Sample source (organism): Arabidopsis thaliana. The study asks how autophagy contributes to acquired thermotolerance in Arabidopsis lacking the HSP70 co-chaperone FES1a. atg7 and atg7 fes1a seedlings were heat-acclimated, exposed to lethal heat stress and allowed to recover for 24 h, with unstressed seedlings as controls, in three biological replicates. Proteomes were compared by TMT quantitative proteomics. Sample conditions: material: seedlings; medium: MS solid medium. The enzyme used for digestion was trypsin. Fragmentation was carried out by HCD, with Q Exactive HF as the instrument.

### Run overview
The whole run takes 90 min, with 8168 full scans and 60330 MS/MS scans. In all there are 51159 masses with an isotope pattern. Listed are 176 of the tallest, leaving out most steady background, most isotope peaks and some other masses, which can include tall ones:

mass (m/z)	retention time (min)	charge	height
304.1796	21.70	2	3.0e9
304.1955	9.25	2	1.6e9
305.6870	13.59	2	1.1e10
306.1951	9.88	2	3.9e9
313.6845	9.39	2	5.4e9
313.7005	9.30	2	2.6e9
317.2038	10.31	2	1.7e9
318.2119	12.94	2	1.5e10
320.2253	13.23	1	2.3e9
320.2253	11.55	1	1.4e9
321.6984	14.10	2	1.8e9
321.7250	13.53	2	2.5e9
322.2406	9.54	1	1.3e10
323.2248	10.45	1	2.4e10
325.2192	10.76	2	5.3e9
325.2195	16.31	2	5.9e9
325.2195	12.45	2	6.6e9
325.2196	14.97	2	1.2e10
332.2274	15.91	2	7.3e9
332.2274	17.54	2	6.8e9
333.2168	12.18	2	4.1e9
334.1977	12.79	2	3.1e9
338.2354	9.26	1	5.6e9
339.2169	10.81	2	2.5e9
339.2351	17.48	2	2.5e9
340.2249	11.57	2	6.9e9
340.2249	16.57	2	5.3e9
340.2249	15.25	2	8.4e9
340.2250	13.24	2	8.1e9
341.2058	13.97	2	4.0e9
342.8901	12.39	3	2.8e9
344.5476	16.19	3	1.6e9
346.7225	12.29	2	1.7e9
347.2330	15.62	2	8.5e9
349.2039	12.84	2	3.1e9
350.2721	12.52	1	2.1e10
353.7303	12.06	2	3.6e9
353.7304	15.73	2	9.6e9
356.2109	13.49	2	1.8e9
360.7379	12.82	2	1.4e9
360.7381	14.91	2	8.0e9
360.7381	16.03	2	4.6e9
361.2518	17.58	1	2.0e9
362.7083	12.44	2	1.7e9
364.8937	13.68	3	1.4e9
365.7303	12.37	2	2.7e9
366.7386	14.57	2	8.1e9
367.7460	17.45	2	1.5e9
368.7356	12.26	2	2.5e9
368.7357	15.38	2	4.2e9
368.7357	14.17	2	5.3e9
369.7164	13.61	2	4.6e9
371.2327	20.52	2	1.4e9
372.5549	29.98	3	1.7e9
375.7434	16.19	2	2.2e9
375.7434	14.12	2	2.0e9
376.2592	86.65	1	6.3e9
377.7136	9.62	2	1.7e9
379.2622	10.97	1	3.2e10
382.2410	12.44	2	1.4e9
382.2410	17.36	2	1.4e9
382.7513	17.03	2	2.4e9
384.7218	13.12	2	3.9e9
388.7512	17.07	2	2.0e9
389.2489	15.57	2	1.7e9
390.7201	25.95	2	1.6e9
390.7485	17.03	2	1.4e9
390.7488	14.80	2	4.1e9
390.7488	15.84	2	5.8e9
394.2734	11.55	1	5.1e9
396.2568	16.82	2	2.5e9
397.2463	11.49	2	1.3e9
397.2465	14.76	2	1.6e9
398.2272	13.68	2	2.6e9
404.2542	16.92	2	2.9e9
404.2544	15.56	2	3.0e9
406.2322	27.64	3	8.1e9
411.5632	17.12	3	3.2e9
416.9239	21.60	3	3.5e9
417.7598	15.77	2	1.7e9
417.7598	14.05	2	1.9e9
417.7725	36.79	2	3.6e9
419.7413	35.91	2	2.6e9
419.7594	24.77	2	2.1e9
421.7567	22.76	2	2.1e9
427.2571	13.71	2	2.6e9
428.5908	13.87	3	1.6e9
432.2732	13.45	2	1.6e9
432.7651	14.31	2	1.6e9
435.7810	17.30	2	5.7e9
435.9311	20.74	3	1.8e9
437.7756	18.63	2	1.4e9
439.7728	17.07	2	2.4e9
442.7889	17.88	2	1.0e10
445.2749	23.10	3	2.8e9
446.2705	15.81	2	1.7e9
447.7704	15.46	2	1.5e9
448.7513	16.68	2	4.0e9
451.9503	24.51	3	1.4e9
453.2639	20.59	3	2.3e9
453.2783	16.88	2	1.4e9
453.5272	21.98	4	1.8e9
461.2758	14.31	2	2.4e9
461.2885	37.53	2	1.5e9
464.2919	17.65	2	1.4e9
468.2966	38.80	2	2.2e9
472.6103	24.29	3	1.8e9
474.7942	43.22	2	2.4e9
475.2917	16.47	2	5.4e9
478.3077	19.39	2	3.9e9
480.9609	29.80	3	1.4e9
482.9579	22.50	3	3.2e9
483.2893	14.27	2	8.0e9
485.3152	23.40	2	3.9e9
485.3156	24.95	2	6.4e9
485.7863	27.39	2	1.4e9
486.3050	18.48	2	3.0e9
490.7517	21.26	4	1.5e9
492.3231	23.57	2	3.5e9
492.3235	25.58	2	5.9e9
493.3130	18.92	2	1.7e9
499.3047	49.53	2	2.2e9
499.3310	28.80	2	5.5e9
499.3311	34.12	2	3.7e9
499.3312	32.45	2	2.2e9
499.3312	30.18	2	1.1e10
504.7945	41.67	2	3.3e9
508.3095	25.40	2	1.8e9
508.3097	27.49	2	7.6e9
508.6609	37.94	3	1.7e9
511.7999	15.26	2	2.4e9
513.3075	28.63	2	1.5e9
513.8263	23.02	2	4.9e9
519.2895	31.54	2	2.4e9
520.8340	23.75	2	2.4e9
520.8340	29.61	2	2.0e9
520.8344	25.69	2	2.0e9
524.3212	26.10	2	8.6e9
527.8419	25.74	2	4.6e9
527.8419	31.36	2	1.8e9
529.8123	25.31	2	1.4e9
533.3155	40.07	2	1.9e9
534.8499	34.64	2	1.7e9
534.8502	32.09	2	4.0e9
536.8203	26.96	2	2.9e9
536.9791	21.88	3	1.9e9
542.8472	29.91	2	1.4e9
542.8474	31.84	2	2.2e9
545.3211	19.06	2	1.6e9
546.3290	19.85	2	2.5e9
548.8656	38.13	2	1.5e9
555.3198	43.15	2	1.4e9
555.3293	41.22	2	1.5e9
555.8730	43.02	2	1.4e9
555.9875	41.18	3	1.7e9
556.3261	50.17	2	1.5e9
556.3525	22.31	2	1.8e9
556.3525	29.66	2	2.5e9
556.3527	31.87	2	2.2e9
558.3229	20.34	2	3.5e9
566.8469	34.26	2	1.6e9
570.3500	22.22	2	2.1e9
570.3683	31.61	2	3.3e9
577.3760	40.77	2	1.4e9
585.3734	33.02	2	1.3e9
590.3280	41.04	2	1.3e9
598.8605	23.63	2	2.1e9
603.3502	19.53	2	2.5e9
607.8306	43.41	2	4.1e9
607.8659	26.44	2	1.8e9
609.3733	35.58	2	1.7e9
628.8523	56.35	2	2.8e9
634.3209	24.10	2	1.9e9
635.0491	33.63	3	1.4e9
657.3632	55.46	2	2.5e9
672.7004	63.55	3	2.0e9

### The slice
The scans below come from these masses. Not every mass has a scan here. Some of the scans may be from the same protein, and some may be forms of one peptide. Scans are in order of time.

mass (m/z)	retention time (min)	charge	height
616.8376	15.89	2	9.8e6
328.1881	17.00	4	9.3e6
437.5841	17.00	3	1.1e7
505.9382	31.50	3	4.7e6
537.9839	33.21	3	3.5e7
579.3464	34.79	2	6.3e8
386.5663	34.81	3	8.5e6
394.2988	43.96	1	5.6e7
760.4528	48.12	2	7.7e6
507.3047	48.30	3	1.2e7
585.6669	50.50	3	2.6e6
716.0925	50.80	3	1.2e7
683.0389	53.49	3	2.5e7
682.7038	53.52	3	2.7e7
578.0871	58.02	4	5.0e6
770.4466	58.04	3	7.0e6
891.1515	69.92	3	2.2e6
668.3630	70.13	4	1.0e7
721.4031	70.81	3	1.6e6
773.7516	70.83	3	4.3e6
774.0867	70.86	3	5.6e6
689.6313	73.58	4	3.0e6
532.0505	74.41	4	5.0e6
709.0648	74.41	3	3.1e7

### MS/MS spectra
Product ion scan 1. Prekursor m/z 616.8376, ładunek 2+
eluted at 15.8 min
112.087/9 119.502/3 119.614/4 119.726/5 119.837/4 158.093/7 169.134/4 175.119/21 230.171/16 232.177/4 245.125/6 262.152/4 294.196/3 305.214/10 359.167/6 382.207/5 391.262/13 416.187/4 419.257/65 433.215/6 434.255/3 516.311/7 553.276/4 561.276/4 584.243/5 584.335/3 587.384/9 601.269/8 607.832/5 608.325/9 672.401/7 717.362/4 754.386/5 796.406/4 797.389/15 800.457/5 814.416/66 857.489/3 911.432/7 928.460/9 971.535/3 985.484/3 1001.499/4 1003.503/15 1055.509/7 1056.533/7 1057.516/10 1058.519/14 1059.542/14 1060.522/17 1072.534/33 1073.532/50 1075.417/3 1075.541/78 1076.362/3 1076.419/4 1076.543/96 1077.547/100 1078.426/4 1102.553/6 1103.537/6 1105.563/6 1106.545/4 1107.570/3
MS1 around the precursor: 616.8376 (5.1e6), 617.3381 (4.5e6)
Assignments: 175.12 (y1 +R), 262.15 (y2 +S), 433.22 (y4 +GN), 561.28 (y5 +Q), 717.36 (y7 +VG), 814.42 (y8 +P), 419.26 (b1 +[+304.2071]-N), 516.31 (b2 +P), 672.40 (b4 +VG), 800.46 (b5 +Q), 857.49 (b6 +G), 158.09 (y1-NH3), 245.13 (y2-NH3), 359.17 (y3-NH3), 416.19 (y4-NH3), 601.27 (y6-NH3), 796.41 (y8-H2O), 797.39 (y8-NH3), 391.26 (a1), 587.38 (a3), 607.83 (p-H2O++), 608.33 (p-NH3++), 382.21 (int. PVGQ), 553.28 (int. PVGQGN), 112.09 (immonium R-NH3), 305.21 (cleaved tag)
Proposed peptide: [+304.2071]-NPVGQGNSR (firm, 99%)
Source protein: Polyadenylate-binding protein-interacting protein 7 (CID7, O64843)

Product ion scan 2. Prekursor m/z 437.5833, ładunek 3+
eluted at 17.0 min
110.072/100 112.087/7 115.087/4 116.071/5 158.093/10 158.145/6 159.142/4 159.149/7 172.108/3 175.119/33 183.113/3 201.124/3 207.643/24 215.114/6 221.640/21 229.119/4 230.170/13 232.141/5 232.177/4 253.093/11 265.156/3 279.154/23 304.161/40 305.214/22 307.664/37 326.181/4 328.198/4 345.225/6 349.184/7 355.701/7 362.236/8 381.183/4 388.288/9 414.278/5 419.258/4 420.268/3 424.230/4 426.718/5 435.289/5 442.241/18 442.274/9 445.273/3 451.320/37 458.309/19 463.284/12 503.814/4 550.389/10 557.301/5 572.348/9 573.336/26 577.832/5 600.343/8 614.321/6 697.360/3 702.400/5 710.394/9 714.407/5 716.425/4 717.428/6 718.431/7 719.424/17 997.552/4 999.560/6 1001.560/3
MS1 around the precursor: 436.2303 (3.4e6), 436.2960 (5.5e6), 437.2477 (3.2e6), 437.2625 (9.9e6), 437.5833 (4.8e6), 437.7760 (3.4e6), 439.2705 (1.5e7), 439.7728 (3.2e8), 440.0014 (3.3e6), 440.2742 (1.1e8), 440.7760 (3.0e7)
Assignments: 175.12 (y1 +R), 232.14 (y2 +G), 345.23 (y3 +I), 458.31 (y4 +I), 573.34 (y5 +D), 710.39 (y6 +H), 355.70 (y6++), 424.23 (y7++ +H), 362.24 (b1 +[+304.2071]-G), 463.28 (b2 +T), 600.34 (b3 +H), 426.72 (b5++ +HD), 158.09 (y1-NH3), 215.11 (y2-NH3), 328.20 (y3-NH3), 445.27 (b2-H2O), 435.29 (a2), 572.35 (a3), 110.07 (immonium H), 112.09 (immonium R-NH3), 305.21 (cleaved tag)
Proposed peptide: [+304.2071]-GTHHDIIGR via the M+1 peak (firm, 99%)
Source protein: Oleosin 18.5 kDa (At4g25140, P29525)

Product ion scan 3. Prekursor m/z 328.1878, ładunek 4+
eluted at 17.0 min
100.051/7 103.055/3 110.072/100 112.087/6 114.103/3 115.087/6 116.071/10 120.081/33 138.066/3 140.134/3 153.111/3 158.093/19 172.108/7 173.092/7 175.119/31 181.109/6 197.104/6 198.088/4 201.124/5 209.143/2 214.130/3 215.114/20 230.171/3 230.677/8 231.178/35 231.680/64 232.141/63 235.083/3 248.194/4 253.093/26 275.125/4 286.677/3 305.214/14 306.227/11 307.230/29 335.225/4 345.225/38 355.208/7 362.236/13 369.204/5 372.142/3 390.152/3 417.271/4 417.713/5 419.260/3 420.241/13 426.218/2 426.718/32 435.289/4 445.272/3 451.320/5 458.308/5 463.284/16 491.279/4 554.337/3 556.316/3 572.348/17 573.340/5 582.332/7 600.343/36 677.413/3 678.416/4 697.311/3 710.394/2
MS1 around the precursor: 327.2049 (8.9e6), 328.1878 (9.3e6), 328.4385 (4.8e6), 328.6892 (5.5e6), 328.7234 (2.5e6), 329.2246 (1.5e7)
Assignments: 175.12 (y1 +R), 232.14 (y2 +G), 345.23 (y3 +I), 458.31 (y4 +I), 573.34 (y5 +D), 710.39 (y6 +H), 362.24 (b1 +[+304.2071]-G), 463.28 (b2 +T), 600.34 (b3 +H), 369.20 (b4++ +H), 426.72 (b5++ +D), 158.09 (y1-NH3), 214.13 (y2-H2O), 215.11 (y2-NH3), 445.27 (b2-H2O), 582.33 (b3-H2O), 417.71 (b5-H2O++), 435.29 (a2), 572.35 (a3), 253.09 (int. HD), 275.13 (int. HH), 390.15 (int. HHD), 110.07 (immonium H), 112.09 (immonium R-NH3), 305.21 (cleaved tag)
Proposed peptide: [+304.2071]-GTHHDIIGR (firm, 99%)
Source protein: Oleosin 18.5 kDa (At4g25140, P29525)

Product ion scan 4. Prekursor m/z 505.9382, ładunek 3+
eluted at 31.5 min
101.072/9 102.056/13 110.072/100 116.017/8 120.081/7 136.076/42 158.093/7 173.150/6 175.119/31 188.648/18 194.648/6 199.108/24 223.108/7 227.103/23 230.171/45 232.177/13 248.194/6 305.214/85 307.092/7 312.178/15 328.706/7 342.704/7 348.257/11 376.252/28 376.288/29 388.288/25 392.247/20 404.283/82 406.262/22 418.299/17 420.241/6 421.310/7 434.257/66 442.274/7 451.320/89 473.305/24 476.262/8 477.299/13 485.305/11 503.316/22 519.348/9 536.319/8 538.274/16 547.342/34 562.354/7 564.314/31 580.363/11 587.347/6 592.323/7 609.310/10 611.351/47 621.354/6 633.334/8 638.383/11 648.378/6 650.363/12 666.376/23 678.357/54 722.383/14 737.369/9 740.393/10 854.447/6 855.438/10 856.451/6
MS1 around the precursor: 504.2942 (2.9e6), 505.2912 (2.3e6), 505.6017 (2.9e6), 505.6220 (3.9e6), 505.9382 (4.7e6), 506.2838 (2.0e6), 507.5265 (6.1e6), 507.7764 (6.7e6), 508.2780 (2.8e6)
Assignments: 451.32 (y1 +K[+304.2071]), 611.35 (y2 +C[+57.0215]), 740.39 (y3 +E), 404.28 (b1 +[+304.2071]-V), 564.31 (b2 +C[+57.0215]), 678.36 (b3 +N), 722.38 (y3-H2O), 376.29 (a1), 536.32 (a2), 650.36 (a3), 102.06 (immonium E), 305.21 (cleaved tag)
Proposed peptide: [+304.2071]-VC[+57.0215]NPEC[+57.0215]K[+304.2071] via the M+1 peak (firm, 99%)
Source protein: Myrosinase 5 (TGG5, Q3ECS3) (or a close relative)

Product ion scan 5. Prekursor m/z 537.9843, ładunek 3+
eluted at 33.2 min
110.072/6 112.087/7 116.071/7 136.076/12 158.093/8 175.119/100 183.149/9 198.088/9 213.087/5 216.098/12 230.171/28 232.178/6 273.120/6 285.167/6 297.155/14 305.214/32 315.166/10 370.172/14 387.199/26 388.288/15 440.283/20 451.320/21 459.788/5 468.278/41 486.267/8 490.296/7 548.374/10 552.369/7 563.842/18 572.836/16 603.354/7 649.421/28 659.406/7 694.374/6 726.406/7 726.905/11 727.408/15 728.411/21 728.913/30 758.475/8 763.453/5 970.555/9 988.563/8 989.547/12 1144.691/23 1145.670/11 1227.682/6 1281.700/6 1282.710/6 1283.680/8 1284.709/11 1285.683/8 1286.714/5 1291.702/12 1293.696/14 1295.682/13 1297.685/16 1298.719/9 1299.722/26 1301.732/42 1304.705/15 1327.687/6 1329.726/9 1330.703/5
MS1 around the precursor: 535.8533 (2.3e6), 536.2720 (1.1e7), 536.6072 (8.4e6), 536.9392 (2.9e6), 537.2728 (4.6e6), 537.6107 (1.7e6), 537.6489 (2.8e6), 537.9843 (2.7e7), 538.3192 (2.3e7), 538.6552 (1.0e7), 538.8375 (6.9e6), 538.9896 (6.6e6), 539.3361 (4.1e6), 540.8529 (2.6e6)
Assignments: 175.12 (y1 +R), 387.20 (y3 +PD), 486.27 (y4 +V), 459.79 (y5++ +K[+304.2071]), 572.84 (y7++ +PE), 468.28 (b1 +[+304.2071]-Y), 694.37 (b3 +PE), 563.84 (b4++ +K[+304.2071]), 158.09 (y1-NH3), 273.12 (y2-NH3), 370.17 (y3-NH3), 440.28 (a1), 659.41 (int. PEK[+304.2071]), 758.48 (int. PEK[+304.2071]V), 970.56 (int. PEK[+304.2071]VPD), 112.09 (immonium R-NH3), 136.08 (immonium Y), 305.21 (cleaved tag)
Proposed peptide: [+304.2071]-YPEK[+304.2071]VPDR (firm, 99%)
Source protein: Myrosinase 5 (TGG5, Q3ECS3) (or a close relative)

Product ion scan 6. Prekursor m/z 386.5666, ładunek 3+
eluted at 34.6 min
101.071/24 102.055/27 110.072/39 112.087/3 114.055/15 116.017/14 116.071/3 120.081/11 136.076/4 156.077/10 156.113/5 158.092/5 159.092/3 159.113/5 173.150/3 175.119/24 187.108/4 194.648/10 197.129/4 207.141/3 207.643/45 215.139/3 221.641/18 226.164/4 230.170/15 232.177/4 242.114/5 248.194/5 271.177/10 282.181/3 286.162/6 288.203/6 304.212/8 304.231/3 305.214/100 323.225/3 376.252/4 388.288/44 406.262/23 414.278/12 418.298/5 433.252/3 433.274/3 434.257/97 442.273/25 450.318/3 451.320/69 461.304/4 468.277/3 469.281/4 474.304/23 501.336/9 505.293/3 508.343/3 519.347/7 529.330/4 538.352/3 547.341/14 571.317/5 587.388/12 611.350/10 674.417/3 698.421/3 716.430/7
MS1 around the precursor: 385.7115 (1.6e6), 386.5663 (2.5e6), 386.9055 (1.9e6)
Assignments: 175.12 (y1 +R), 288.20 (y2 +L), 474.30 (y4 +SV), 587.39 (y5 +L), 716.43 (y6 +E), 442.27 (b1 +[+304.2071]-H), 221.64 (b1++), 571.32 (b2 +E), 286.16 (b2++), 158.09 (y1-NH3), 271.18 (y2-NH3), 698.42 (y6-H2O), 414.28 (a1), 102.06 (immonium E), 110.07 (immonium H), 112.09 (immonium R-NH3), 305.21 (cleaved tag)
Proposed peptide: [+304.2071]-HELSVLR (good, 90%)
Source protein: Polyadenylate-binding protein-interacting protein 7 (CID7, O64843)

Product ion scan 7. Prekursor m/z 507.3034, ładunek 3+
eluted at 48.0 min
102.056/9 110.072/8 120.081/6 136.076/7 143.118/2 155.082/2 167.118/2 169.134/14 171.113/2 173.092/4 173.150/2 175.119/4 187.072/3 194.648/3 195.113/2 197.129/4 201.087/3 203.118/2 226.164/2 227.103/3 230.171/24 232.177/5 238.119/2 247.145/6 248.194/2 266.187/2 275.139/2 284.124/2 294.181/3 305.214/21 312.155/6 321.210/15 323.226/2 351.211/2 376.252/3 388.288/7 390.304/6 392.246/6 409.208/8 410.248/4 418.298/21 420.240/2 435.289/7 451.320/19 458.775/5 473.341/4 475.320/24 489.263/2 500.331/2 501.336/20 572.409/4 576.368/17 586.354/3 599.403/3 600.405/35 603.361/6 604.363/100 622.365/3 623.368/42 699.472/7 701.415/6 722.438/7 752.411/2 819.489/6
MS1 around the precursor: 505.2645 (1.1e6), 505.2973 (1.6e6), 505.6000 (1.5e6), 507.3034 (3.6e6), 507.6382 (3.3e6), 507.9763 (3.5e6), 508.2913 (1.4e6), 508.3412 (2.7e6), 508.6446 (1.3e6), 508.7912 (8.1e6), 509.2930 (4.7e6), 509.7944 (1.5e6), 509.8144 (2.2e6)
Assignments: 451.32 (y1 +K[+304.2071]), 226.16 (y1++), 623.37 (y3 +DG), 722.44 (y4 +V), 819.49 (y5 +P), 410.25 (y5++), 458.78 (y6++ +P), 418.30 (b1 +[+304.2071]-L), 475.32 (b2 +G), 604.36 (b3 +E), 701.42 (b4 +P), 586.35 (b3-H2O), 390.30 (a1), 576.37 (a3), 167.12 (int. PP-CO), 169.13 (int. PV-CO), 187.07 (int. GE), 195.11 (int. PP), 197.13 (int. PV), 227.10 (int. EP), 284.12 (int. GEP), 294.18 (int. PPV), 312.16 (int. PVD), 409.21 (int. PPVD), 102.06 (immonium E), 305.21 (cleaved tag)
Proposed peptide: [+304.2071]-LGEPPVDGK[+304.2071] (firm, 99%)
Source protein: hypothetical protein (AT9943_LOCUS1391, A0A7G2DTK3)

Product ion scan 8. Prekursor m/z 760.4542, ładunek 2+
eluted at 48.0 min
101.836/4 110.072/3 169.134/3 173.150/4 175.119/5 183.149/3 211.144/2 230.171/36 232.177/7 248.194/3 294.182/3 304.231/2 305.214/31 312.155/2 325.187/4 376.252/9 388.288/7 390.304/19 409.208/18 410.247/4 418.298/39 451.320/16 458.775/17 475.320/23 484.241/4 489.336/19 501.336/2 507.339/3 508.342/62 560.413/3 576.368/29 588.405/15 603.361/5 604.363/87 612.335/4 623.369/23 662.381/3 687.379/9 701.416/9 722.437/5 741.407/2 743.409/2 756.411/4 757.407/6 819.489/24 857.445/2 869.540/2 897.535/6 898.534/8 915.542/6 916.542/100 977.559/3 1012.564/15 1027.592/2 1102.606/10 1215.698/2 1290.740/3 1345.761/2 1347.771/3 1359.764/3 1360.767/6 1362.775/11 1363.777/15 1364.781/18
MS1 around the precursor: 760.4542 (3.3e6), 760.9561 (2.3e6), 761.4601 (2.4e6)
Same neutral mass as scan 7, at another charge and at about the same time. Recurring here: scan 7's b3, b4, y1, y3, y4, y5, y5++ and y6++.
Assignments: 451.32 (y1 +K[+304.2071]), 508.34 (y2 +G), 623.37 (y3 +D), 722.44 (y4 +V), 819.49 (y5 +P), 410.25 (y5++), 916.54 (y6 +P), 458.78 (y6++), 1102.61 (y8 +GE), 418.30 (b1 +[+304.2071]-L), 475.32 (b2 +G), 604.36 (b3 +E), 701.42 (b4 +P), 897.54 (b6 +PV), 1012.56 (b7 +D), 898.53 (y6-H2O), 390.30 (a1), 576.37 (a3), 869.54 (a6), 294.18 (int. PPV), 312.16 (int. PVD), 409.21 (int. PPVD), 305.21 (cleaved tag)
Proposed peptide: [+304.2071]-LGEPPVDGK[+304.2071] (firm, 99%)
Source protein: hypothetical protein (AT9943_LOCUS1391, A0A7G2DTK3)

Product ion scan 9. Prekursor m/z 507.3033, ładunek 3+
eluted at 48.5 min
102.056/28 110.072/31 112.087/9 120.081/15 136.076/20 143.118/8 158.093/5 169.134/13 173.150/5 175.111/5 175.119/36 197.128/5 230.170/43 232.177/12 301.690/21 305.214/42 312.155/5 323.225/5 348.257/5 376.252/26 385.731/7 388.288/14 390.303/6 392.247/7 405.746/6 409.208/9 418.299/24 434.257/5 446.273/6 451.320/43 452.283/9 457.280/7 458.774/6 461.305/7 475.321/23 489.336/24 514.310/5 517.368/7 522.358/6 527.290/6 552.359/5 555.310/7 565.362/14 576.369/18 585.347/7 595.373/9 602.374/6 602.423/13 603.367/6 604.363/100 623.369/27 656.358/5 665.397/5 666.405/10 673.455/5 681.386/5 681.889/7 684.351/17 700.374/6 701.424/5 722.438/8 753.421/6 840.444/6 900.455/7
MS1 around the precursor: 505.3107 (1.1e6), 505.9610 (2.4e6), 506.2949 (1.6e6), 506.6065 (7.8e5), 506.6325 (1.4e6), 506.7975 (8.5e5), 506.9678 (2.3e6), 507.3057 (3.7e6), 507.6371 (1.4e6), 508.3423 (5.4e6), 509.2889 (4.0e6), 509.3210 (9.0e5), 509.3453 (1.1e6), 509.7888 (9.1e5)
The same precursor as scan 7. Recurring here: scan 7's b1, b2, b3, y1, y3, y4 and y6++.
Assignments: 451.32 (y1 +K[+304.2071]), 623.37 (y3 +DG), 722.44 (y4 +V), 458.77 (y6++ +PP), 418.30 (b1 +[+304.2071]-L), 475.32 (b2 +G), 604.36 (b3 +E), 390.30 (a1), 576.37 (a3), 312.16 (int. PVD), 409.21 (int. PPVD), 102.06 (immonium E), 305.21 (cleaved tag)
Proposed peptide: [+304.2071]-LGEPPVDGK[+304.2071] (good, 95%)
Source protein: hypothetical protein (AT9943_LOCUS1391, A0A7G2DTK3)

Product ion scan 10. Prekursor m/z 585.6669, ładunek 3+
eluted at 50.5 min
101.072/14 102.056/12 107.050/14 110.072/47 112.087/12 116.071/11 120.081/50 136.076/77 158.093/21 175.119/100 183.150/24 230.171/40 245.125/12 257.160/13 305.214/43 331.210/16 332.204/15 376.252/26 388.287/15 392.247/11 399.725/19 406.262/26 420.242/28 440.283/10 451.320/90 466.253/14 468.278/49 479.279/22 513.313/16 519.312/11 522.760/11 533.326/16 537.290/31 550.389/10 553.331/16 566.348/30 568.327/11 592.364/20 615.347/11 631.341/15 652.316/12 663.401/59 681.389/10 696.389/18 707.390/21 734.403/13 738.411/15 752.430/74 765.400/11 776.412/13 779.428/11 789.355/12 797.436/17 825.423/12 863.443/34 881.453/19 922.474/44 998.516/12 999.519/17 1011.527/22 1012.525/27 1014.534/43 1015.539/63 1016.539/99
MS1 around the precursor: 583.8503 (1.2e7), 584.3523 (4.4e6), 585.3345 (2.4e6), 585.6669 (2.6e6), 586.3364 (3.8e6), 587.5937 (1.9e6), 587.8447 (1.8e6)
Assignments: 451.32 (y1 +K[+304.2071]), 566.35 (y2 +D), 663.40 (y3 +P), 332.20 (y3++), 392.25 (b1 +[+304.2071]-S), 479.28 (b2 +S), 592.36 (b3 +L), 707.39 (b4 +D), 881.45 (b6 +SS), 776.41 (b5-H2O), 863.44 (b6-H2O), 305.21 (cleaved tag)
Proposed peptide: [+304.2071]-SSLDSSPIPDK[+304.2071] via the M+1 peak (firm, 99%)
Source protein: J domain-containing protein required for chloroplast accumulation response 1 (JAC1, Q9C9Q4)

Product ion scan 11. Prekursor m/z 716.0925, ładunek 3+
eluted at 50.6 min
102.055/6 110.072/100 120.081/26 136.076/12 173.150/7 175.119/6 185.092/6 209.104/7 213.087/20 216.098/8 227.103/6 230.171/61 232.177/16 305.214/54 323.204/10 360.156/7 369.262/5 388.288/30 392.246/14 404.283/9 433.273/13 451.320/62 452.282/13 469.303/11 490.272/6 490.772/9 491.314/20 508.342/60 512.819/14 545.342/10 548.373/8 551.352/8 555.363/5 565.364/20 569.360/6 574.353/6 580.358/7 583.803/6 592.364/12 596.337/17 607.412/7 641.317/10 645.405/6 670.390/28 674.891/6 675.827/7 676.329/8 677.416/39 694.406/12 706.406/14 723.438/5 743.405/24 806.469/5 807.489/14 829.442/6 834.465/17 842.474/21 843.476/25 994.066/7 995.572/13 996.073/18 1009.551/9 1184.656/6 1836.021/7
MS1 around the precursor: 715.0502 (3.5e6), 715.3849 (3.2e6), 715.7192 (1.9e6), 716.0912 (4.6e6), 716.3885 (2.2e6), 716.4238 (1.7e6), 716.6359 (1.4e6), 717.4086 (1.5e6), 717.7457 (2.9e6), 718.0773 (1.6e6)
Assignments: 451.32 (y1 +K[+304.2071]), 565.36 (y2 +N), 694.41 (y3 +E), 807.49 (y4 +L), 1009.55 (y6 +SD), 369.26 (b1++ +[+304.2071]-K[+304.2071]), 469.30 (b3++ +AE), 512.82 (b4++ +S), 569.36 (b5++ +I), 670.39 (b7++ +SD), 596.34 (y8-H2O++), 102.06 (immonium E), 305.21 (cleaved tag)
Proposed peptide: [+304.2071]-K[+304.2071]AESISDLENK[+304.2071] (firm, 99%)
Source protein: Vacuolar protein sorting-associated protein 9A (VPS9A, Q9LT31)

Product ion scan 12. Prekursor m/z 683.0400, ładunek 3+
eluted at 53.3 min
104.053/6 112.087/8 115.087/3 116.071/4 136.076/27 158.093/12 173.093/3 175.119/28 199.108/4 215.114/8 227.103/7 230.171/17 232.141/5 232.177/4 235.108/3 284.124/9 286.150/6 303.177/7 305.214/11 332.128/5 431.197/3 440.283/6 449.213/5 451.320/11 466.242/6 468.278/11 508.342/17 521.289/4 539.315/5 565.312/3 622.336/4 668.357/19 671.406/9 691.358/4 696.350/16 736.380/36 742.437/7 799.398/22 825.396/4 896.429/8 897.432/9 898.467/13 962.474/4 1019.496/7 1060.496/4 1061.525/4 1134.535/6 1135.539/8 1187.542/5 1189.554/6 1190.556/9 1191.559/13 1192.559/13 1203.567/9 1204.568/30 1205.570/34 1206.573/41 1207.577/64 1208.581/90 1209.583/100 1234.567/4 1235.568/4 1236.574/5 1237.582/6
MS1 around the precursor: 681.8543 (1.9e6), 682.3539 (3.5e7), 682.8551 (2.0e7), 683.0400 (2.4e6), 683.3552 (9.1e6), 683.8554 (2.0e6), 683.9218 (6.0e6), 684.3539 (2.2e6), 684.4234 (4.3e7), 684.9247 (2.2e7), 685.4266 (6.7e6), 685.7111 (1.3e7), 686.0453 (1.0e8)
Assignments: 451.32 (y1 +K[+304.2071]), 508.34 (y2 +G), 671.41 (y3 +Y), 742.44 (y4 +A), 521.29 (b2 +[+304.2071]-TD), 622.34 (b3 +T), 736.38 (b4 +N), 962.47 (b6 +PE), 1019.50 (b7 +G), 136.08 (immonium Y), 305.21 (cleaved tag)
Proposed peptide: [+304.2071]-TDTNPEGLTAAYGK[+304.2071] via the M+1 peak (good, 90%)
Source protein: hypothetical protein (AT9943_LOCUS1391, A0A7G2DTK3)

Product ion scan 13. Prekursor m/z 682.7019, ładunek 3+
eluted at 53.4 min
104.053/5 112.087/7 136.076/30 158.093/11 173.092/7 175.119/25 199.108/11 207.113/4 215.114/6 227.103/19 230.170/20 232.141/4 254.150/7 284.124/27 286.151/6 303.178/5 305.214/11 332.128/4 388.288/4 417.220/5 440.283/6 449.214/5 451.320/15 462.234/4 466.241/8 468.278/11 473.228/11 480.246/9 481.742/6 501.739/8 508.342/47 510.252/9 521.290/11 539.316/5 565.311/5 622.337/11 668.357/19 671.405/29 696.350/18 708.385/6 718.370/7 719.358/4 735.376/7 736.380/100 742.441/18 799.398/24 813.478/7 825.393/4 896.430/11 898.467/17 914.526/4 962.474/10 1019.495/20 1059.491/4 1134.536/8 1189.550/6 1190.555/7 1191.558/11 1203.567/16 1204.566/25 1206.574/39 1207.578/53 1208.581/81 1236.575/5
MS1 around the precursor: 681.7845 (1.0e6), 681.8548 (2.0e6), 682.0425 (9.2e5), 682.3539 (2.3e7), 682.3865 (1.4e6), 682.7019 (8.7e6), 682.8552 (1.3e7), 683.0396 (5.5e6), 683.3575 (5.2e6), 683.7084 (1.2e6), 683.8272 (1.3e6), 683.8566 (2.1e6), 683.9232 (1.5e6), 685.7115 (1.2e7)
Assignments: 451.32 (y1 +K[+304.2071]), 508.34 (y2 +G), 671.41 (y3 +Y), 742.44 (y4 +A), 813.48 (y5 +A), 914.53 (y6 +T), 521.29 (b2 +[+304.2071]-TD), 622.34 (b3 +T), 736.38 (b4 +N), 962.47 (b6 +PE), 1019.50 (b7 +G), 718.37 (b4-H2O), 719.36 (b4-NH3), 708.39 (a4), 284.12 (int. PEG), 136.08 (immonium Y), 305.21 (cleaved tag)
Proposed peptide: [+304.2071]-TDTNPEGLTAAYGK[+304.2071] (firm, 99%)
Source protein: hypothetical protein (AT9943_LOCUS1391, A0A7G2DTK3)
Likely interfering peptide: [+304.2071]-YAEMVYAGR (2+, m/z 682.36): 175.12 (y1), 232.14 (y2), 303.18 (y3), 466.24 (y4), 539.32 (b2), 565.31 (y5), 668.36 (b3), 696.35 (y6), 799.40 (b4), 825.39 (y7), 896.43 (y8), 898.47 (b5)

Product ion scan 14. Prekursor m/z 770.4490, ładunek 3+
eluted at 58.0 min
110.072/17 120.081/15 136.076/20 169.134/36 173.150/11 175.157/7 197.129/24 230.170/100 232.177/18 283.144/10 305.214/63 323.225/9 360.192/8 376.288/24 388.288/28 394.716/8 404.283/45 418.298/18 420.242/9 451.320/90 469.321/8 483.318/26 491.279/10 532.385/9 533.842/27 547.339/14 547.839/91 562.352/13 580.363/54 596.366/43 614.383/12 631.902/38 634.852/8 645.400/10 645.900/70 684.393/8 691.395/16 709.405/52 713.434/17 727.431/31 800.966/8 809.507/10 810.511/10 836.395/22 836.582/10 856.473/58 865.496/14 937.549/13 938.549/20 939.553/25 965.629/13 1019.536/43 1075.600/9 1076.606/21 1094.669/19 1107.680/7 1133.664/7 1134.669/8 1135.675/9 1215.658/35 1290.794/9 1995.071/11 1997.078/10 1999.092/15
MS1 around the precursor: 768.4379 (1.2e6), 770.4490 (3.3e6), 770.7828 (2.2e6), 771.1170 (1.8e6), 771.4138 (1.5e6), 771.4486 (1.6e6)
Assignments: 451.32 (y1 +K[+304.2071]), 580.36 (y2 +E), 709.41 (y3 +E), 856.47 (y4 +F), 1019.54 (y5 +Y), 1215.66 (y7 +PV), 404.28 (b1 +[+304.2071]-V), 836.58 (b2 +K[+304.2071]), 965.63 (b3 +E), 483.32 (b3++), 1094.67 (b4 +E), 547.84 (b4++), 596.37 (b5++ +P), 1290.79 (b6 +V), 645.90 (b6++), 727.43 (b7++ +Y), 800.97 (b8++ +F), 562.35 (y2-H2O), 691.40 (y3-H2O), 376.29 (a1), 169.13 (int. PV-CO), 197.13 (int. PV), 360.19 (int. PVY), 120.08 (immonium F), 136.08 (immonium Y), 305.21 (cleaved tag)
Proposed peptide: [+304.2071]-VK[+304.2071]EEPVYFEEK[+304.2071] (firm, 99%)
Source protein: Protein HEAT INTOLERANT 4 (HIT4, A2RVJ8)

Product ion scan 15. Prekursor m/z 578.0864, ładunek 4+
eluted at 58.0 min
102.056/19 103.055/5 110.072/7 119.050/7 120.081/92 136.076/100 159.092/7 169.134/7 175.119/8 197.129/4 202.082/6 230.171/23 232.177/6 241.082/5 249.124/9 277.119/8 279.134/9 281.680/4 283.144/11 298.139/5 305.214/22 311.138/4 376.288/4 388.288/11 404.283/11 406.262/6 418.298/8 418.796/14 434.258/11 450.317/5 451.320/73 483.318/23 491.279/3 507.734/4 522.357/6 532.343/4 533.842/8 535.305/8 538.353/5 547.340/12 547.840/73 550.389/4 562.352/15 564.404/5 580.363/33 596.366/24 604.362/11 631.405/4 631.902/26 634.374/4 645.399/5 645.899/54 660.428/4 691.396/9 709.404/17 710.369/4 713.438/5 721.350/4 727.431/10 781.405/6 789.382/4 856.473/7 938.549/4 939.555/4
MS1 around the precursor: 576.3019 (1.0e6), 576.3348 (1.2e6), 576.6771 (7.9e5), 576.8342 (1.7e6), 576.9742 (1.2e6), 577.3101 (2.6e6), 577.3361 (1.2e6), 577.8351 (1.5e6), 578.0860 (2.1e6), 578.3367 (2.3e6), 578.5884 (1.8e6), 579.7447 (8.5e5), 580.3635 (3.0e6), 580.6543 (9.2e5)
The same neutral mass as scan 14, at another charge and at about the same time. Shared peaks include that scan's b4++, b5++, b6++, b7++, y1, y2, y3 and y4.
Assignments: 451.32 (y1 +K[+304.2071]), 580.36 (y2 +E), 709.40 (y3 +E), 856.47 (y4 +F), 404.28 (b1 +[+304.2071]-V), 418.80 (b2++ +K[+304.2071]), 483.32 (b3++ +E), 547.84 (b4++ +E), 596.37 (b5++ +P), 645.90 (b6++ +V), 727.43 (b7++ +Y), 562.35 (y2-H2O), 281.68 (y2-H2O++), 691.40 (y3-H2O), 376.29 (a1), 169.13 (int. PV-CO), 197.13 (int. PV), 249.12 (int. FE-CO), 277.12 (int. FE), 283.14 (int. YF-CO), 311.14 (int. YF), 102.06 (immonium E), 120.08 (immonium F), 136.08 (immonium Y), 305.21 (cleaved tag)
Proposed peptide: [+304.2071]-VK[+304.2071]EEPVYFEEK[+304.2071] (firm, 99%)
Source protein: Protein HEAT INTOLERANT 4 (HIT4, A2RVJ8)

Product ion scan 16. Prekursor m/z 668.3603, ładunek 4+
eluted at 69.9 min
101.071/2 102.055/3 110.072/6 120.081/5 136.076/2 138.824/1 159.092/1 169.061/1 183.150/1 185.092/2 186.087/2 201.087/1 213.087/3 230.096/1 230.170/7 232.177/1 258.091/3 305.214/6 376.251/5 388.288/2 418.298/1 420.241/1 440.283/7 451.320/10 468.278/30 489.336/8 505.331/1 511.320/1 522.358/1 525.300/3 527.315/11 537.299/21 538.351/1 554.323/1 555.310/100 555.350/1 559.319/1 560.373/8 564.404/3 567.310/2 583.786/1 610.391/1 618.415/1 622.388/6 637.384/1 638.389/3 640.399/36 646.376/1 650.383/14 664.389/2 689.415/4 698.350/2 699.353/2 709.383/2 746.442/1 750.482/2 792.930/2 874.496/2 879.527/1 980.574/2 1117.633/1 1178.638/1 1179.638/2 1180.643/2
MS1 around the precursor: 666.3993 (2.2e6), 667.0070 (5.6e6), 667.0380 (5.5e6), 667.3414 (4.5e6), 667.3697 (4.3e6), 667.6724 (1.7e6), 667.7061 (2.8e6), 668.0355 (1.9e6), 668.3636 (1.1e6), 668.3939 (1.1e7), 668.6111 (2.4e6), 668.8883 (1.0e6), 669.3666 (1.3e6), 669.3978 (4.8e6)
Assignments: 451.32 (y1 +K[+304.2071]), 564.40 (y2 +L), 750.48 (y3 +W), 879.53 (y4 +E), 980.57 (y5 +T), 1117.63 (y6 +H), 559.32 (y6++), 664.39 (y8++ +PL), 792.93 (y10++ +PC[+57.0215]), 376.25 (b1 +[+304.2071]-A), 489.34 (b2 +I), 560.37 (b3 +A), 689.42 (b4 +E), 746.44 (b5 +G), 874.50 (b6 +Q), 101.07 (immonium Q), 102.06 (immonium E), 110.07 (immonium H), 159.09 (immonium W), 305.21 (cleaved tag)
Proposed peptide: [+304.2071]-AIAEGQPDPC[+57.0215]PLHTEWLK[+304.2071] (firm, 99%)
Source protein: hypothetical protein (AT9943_LOCUS1391, A0A7G2DTK3)

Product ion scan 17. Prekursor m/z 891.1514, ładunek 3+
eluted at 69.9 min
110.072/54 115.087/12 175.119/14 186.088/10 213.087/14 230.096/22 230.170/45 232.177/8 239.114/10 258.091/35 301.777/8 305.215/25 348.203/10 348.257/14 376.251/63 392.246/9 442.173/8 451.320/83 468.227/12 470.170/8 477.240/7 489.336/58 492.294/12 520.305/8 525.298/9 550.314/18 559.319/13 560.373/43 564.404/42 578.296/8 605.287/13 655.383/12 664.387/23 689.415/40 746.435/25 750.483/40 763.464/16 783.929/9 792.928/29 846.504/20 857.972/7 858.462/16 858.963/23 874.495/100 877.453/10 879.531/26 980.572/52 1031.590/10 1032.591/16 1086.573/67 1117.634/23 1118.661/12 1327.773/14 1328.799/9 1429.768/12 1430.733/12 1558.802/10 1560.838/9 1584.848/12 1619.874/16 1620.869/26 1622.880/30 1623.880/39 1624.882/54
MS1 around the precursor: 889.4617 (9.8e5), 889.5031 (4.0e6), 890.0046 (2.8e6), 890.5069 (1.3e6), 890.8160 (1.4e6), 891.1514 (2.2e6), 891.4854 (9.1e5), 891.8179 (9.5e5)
Assignments: 451.32 (y1 +K[+304.2071]), 564.40 (y2 +L), 750.48 (y3 +W), 879.53 (y4 +E), 980.57 (y5 +T), 1117.63 (y6 +H), 559.32 (y6++), 1327.77 (y8 +PL), 664.39 (y8++), 1584.85 (y10 +PC[+57.0215]), 792.93 (y10++), 376.25 (b1 +[+304.2071]-A), 489.34 (b2 +I), 560.37 (b3 +A), 689.42 (b4 +E), 746.44 (b5 +G), 874.50 (b6 +Q), 1086.57 (b8 +PD), 550.31 (y6-H2O++), 655.38 (y8-H2O++), 783.93 (y10-H2O++), 348.26 (a1), 846.50 (a6), 186.09 (int. GQ), 213.09 (int. PD), 230.10 (int. PC[+57.0215]-CO), 239.11 (int. HT), 258.09 (int. PC[+57.0215]), 348.20 (int. PLH), 468.23 (int. PC[+57.0215]PL), 470.17 (int. PDPC[+57.0215]), 578.30 (int. PLHTE), 605.29 (int. PC[+57.0215]PLH), 110.07 (immonium H), 305.22 (cleaved tag)
Proposed peptide: [+304.2071]-AIAEGQPDPC[+57.0215]PLHTEWLK[+304.2071] via the M+1 peak (firm, 99%)
Source protein: hypothetical protein (AT9943_LOCUS1391, A0A7G2DTK3)

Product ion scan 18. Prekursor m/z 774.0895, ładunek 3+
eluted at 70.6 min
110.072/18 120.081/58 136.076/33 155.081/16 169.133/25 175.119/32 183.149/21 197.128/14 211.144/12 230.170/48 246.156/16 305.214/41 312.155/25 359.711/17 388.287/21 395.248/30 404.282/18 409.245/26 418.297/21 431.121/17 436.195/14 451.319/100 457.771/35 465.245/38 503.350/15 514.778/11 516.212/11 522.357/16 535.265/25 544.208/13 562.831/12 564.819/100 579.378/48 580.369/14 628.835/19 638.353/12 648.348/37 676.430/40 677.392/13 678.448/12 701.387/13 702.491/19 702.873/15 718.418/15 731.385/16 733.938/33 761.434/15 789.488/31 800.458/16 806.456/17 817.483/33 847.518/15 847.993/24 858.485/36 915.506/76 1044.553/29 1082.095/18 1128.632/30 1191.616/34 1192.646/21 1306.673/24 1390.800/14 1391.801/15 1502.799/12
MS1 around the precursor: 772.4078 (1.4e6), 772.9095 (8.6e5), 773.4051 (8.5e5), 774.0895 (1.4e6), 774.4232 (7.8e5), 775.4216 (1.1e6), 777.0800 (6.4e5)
Assignments: 175.12 (y1 +R), 436.20 (y3 +C[+57.0215]T), 535.27 (y4 +V), 648.35 (y5 +L), 761.43 (y6 +I), 858.49 (y7 +P), 915.51 (y8 +G), 1044.55 (y9 +E), 1191.62 (y10 +F), 718.42 (b4), 359.71 (b4++), 817.48 (b5 +V), 409.25 (b5++), 457.77 (b6++ +P), 1128.63 (b8 +VD), 564.82 (b8++), 638.35 (b9++ +F), 702.87 (b10++ +E), 731.39 (b11++ +G), 701.39 (b4-NH3), 800.46 (b5-NH3), 789.49 (a5), 155.08 (int. GP), 169.13 (int. VP-CO), 183.15 (int. PI-CO), 197.13 (int. VP), 211.14 (int. PI), 312.16 (int. PVD), 120.08 (immonium F), 305.21 (cleaved tag)
Proposed peptide: [+304.2071]-RGEAVPVDFEGPILVC[+57.0215]TR via the M+1 peak (firm, 99%)
Source protein: hypothetical protein (AT9943_LOCUS1391, A0A7G2DTK3)

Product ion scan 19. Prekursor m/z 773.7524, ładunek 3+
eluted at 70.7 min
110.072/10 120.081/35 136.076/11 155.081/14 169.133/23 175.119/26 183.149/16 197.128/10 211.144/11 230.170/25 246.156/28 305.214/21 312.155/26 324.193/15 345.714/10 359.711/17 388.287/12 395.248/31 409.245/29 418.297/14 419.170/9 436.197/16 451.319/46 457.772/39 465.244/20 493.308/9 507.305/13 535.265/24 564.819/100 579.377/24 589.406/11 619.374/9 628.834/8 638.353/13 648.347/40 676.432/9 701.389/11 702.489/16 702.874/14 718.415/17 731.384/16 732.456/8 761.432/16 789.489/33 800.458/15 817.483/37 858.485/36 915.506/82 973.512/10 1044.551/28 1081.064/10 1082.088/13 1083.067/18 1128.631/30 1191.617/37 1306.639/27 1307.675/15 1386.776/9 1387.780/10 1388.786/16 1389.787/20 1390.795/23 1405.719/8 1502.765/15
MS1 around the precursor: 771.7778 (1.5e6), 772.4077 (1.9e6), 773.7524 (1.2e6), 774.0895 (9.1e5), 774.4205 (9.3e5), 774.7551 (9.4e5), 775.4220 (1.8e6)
Assignments: 175.12 (y1 +R), 436.20 (y3 +C[+57.0215]T), 535.27 (y4 +V), 648.35 (y5 +L), 761.43 (y6 +I), 858.49 (y7 +P), 915.51 (y8 +G), 1044.55 (y9 +E), 1191.62 (y10 +F), 1306.64 (y11 +D), 1405.72 (y12 +V), 1502.77 (y13 +P), 324.19 (b3++ +[+304.2071]-RGE), 718.42 (b4 +A), 359.71 (b4++), 817.48 (b5 +V), 409.25 (b5++), 457.77 (b6++ +P), 507.31 (b7++ +V), 1128.63 (b8 +D), 564.82 (b8++), 638.35 (b9++ +F), 702.87 (b10++ +E), 731.38 (b11++ +G), 419.17 (y3-NH3), 701.39 (b4-NH3), 800.46 (b5-NH3), 789.49 (a5), 155.08 (int. GP), 169.13 (int. VP-CO), 183.15 (int. PI-CO), 197.13 (int. VP), 211.14 (int. PI), 312.16 (int. PVD), 120.08 (immonium F), 305.21 (cleaved tag)
Proposed peptide: [+304.2071]-RGEAVPVDFEGPILVC[+57.0215]TR (firm, 99%)
Source protein: hypothetical protein (AT9943_LOCUS1391, A0A7G2DTK3)

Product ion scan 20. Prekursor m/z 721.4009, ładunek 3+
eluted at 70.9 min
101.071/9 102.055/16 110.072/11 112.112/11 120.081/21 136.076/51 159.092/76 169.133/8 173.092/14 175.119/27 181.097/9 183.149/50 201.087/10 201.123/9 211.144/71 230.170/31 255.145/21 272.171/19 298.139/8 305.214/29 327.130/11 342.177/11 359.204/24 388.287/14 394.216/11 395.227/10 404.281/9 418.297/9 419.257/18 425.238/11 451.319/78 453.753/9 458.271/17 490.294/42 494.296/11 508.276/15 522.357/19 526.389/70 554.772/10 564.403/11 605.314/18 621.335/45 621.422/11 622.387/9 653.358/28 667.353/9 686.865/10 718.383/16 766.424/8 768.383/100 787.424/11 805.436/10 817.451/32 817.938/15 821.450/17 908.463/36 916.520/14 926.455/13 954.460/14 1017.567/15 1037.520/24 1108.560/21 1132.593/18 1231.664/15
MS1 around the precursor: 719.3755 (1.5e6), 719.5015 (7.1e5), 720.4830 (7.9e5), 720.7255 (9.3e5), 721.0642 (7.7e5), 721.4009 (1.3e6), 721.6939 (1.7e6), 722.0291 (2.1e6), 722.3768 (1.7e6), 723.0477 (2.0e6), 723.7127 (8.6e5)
Assignments: -
Proposed peptide: not identified

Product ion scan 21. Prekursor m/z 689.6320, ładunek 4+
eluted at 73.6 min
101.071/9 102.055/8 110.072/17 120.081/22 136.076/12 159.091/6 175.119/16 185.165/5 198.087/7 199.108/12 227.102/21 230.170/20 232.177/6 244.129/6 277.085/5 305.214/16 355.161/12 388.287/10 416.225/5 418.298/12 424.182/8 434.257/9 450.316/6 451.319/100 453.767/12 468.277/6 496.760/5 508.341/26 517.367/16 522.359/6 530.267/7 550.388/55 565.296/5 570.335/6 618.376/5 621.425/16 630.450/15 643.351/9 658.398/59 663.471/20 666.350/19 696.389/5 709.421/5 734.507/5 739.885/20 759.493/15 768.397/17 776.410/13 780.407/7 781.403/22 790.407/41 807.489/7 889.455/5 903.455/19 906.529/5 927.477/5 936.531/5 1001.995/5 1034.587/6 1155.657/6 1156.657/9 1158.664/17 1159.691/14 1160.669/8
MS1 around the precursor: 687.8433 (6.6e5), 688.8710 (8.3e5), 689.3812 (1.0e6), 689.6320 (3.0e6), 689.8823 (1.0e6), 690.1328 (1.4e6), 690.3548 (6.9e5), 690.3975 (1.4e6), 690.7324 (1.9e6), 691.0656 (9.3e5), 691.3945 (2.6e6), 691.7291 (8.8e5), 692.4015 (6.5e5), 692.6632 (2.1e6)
Assignments: 451.32 (y1 +K[+304.2071]), 550.39 (y2 +V), 663.47 (y3 +L), 734.51 (y4 +A), 434.26 (b1 +[+304.2071]-E), 565.30 (b2 +M), 496.76 (b6++), 666.35 (b9++ +LPE), 739.89 (b10++ +F), 790.41 (b11++ +T), 903.46 (b13++ +PE), 1158.66 (y8-NH3), 781.40 (b11-H2O++), 1002.00 (b15-H2O++), 199.11 (int. TP), 227.10 (int. PE), 355.16 (int. PEQ), 101.07 (immonium Q), 102.06 (immonium E), 120.08 (immonium F), 305.21 (cleaved tag)
Proposed peptide: [+304.2071]-EMVGDRLPEFTPEQSALVK[+304.2071] via the M+1 peak (tentative, 45%); [+304.2071]-EMVGDRLPEFTPEESALVK[+304.2071] (tentative, 40%)
Different peptides fit this precursor.

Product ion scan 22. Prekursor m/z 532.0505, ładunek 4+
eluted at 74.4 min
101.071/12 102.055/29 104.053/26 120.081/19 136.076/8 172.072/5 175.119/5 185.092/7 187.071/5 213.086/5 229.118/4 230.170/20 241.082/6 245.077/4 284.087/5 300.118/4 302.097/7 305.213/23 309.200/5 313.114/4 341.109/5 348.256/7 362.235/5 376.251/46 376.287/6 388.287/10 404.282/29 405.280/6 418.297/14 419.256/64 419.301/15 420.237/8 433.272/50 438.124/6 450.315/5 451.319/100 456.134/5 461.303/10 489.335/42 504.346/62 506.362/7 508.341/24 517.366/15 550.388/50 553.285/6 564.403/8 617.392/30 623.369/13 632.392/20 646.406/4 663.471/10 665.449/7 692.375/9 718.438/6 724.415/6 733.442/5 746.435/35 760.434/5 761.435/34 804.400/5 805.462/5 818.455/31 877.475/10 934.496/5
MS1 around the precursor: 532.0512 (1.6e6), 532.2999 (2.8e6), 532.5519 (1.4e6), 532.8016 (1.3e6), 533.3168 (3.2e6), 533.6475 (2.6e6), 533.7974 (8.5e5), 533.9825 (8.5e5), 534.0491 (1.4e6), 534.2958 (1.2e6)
Assignments: 451.32 (y1 +K[+304.2071]), 550.39 (y2 +V), 663.47 (y3 +L), 376.25 (b1 +[+304.2071]-A), 489.34 (b2 +L), 617.39 (b3 +Q), 746.44 (b4 +E), 877.48 (b5 +M), 934.50 (b6 +G), 348.26 (a1), 718.44 (a4), 284.09 (int. GED-H2O), 302.10 (int. GED), 101.07 (immonium Q), 102.06 (immonium E), 104.05 (immonium M), 305.21 (cleaved tag)
Proposed peptide: [+304.2071]-ALQEMGNGEDLLVK[+304.2071] (firm, 99%)
Source protein: hypothetical protein (AT9943_LOCUS1391, A0A7G2DTK3)

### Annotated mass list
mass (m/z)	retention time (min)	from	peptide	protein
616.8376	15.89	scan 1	[+304.2071]-NPVGQGNSR	CID7
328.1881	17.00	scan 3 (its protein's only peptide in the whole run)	[+304.2071]-GTHHDIIGR	At4g25140 (rests on one peptide)
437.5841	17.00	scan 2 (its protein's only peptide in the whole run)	[+304.2071]-GTHHDIIGR via the M+1 peak	At4g25140 (rests on one peptide)
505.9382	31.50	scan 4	[+304.2071]-VC[+57.0215]NPEC[+57.0215]K[+304.2071] via the M+1 peak	TGG5 (or a close relative)
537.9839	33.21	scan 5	[+304.2071]-YPEK[+304.2071]VPDR	TGG5 (or a close relative)
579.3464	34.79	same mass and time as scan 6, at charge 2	[+304.2071]-HELSVLR	CID7
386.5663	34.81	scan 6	[+304.2071]-HELSVLR	CID7
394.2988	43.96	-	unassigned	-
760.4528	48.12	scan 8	[+304.2071]-LGEPPVDGK[+304.2071]	hypothetical protein (A0A7G2DTK3)
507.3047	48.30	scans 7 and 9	[+304.2071]-LGEPPVDGK[+304.2071]	hypothetical protein (A0A7G2DTK3)
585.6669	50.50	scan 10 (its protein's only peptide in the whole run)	[+304.2071]-SSLDSSPIPDK[+304.2071] via the M+1 peak	JAC1 (rests on one peptide)
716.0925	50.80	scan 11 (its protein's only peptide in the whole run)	[+304.2071]-K[+304.2071]AESISDLENK[+304.2071]	VPS9A (rests on one peptide)
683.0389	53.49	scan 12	[+304.2071]-TDTNPEGLTAAYGK[+304.2071] via the M+1 peak	hypothetical protein (A0A7G2DTK3)
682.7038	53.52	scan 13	[+304.2071]-TDTNPEGLTAAYGK[+304.2071]	hypothetical protein (A0A7G2DTK3)
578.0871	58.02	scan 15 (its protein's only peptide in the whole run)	[+304.2071]-VK[+304.2071]EEPVYFEEK[+304.2071]	HIT4 (rests on one peptide)
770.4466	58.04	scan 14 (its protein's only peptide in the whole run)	[+304.2071]-VK[+304.2071]EEPVYFEEK[+304.2071]	HIT4 (rests on one peptide)
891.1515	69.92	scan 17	[+304.2071]-AIAEGQPDPC[+57.0215]PLHTEWLK[+304.2071] via the M+1 peak	hypothetical protein (A0A7G2DTK3)
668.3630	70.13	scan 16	[+304.2071]-AIAEGQPDPC[+57.0215]PLHTEWLK[+304.2071]	hypothetical protein (A0A7G2DTK3)
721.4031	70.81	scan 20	unassigned	-
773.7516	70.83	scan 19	[+304.2071]-RGEAVPVDFEGPILVC[+57.0215]TR	hypothetical protein (A0A7G2DTK3)
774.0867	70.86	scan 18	[+304.2071]-RGEAVPVDFEGPILVC[+57.0215]TR via the M+1 peak	hypothetical protein (A0A7G2DTK3)
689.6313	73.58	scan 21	[+304.2071]-EMVGDRLPEFTPEQSALVK[+304.2071] via the M+1 peak (only a guess)	-
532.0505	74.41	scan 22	[+304.2071]-ALQEMGNGEDLLVK[+304.2071]	hypothetical protein (A0A7G2DTK3)
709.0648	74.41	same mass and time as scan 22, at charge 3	[+304.2071]-ALQEMGNGEDLLVK[+304.2071]	hypothetical protein (A0A7G2DTK3)

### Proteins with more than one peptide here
- Scans 1 and 6: 2 peptides of Polyadenylate-binding protein-interacting protein 7 (CID7, O64843). These scans cover residues 471-479 and 501-507 of its 567 residues.
- Scans 4 and 5: 2 peptides of Myrosinase 5 (TGG5, Q3ECS3). These scans cover residues 26-32 and 83-90 of its 511 residues. Each could also come from a close relative.
- Scans 7, 8, 9, 12, 13, 16, 17, 18, 19 and 22: 5 peptides of hypothetical protein (AT9943_LOCUS1391, A0A7G2DTK3). These scans cover residues 68-99, 150-172 and 291-308 of its 404 residues.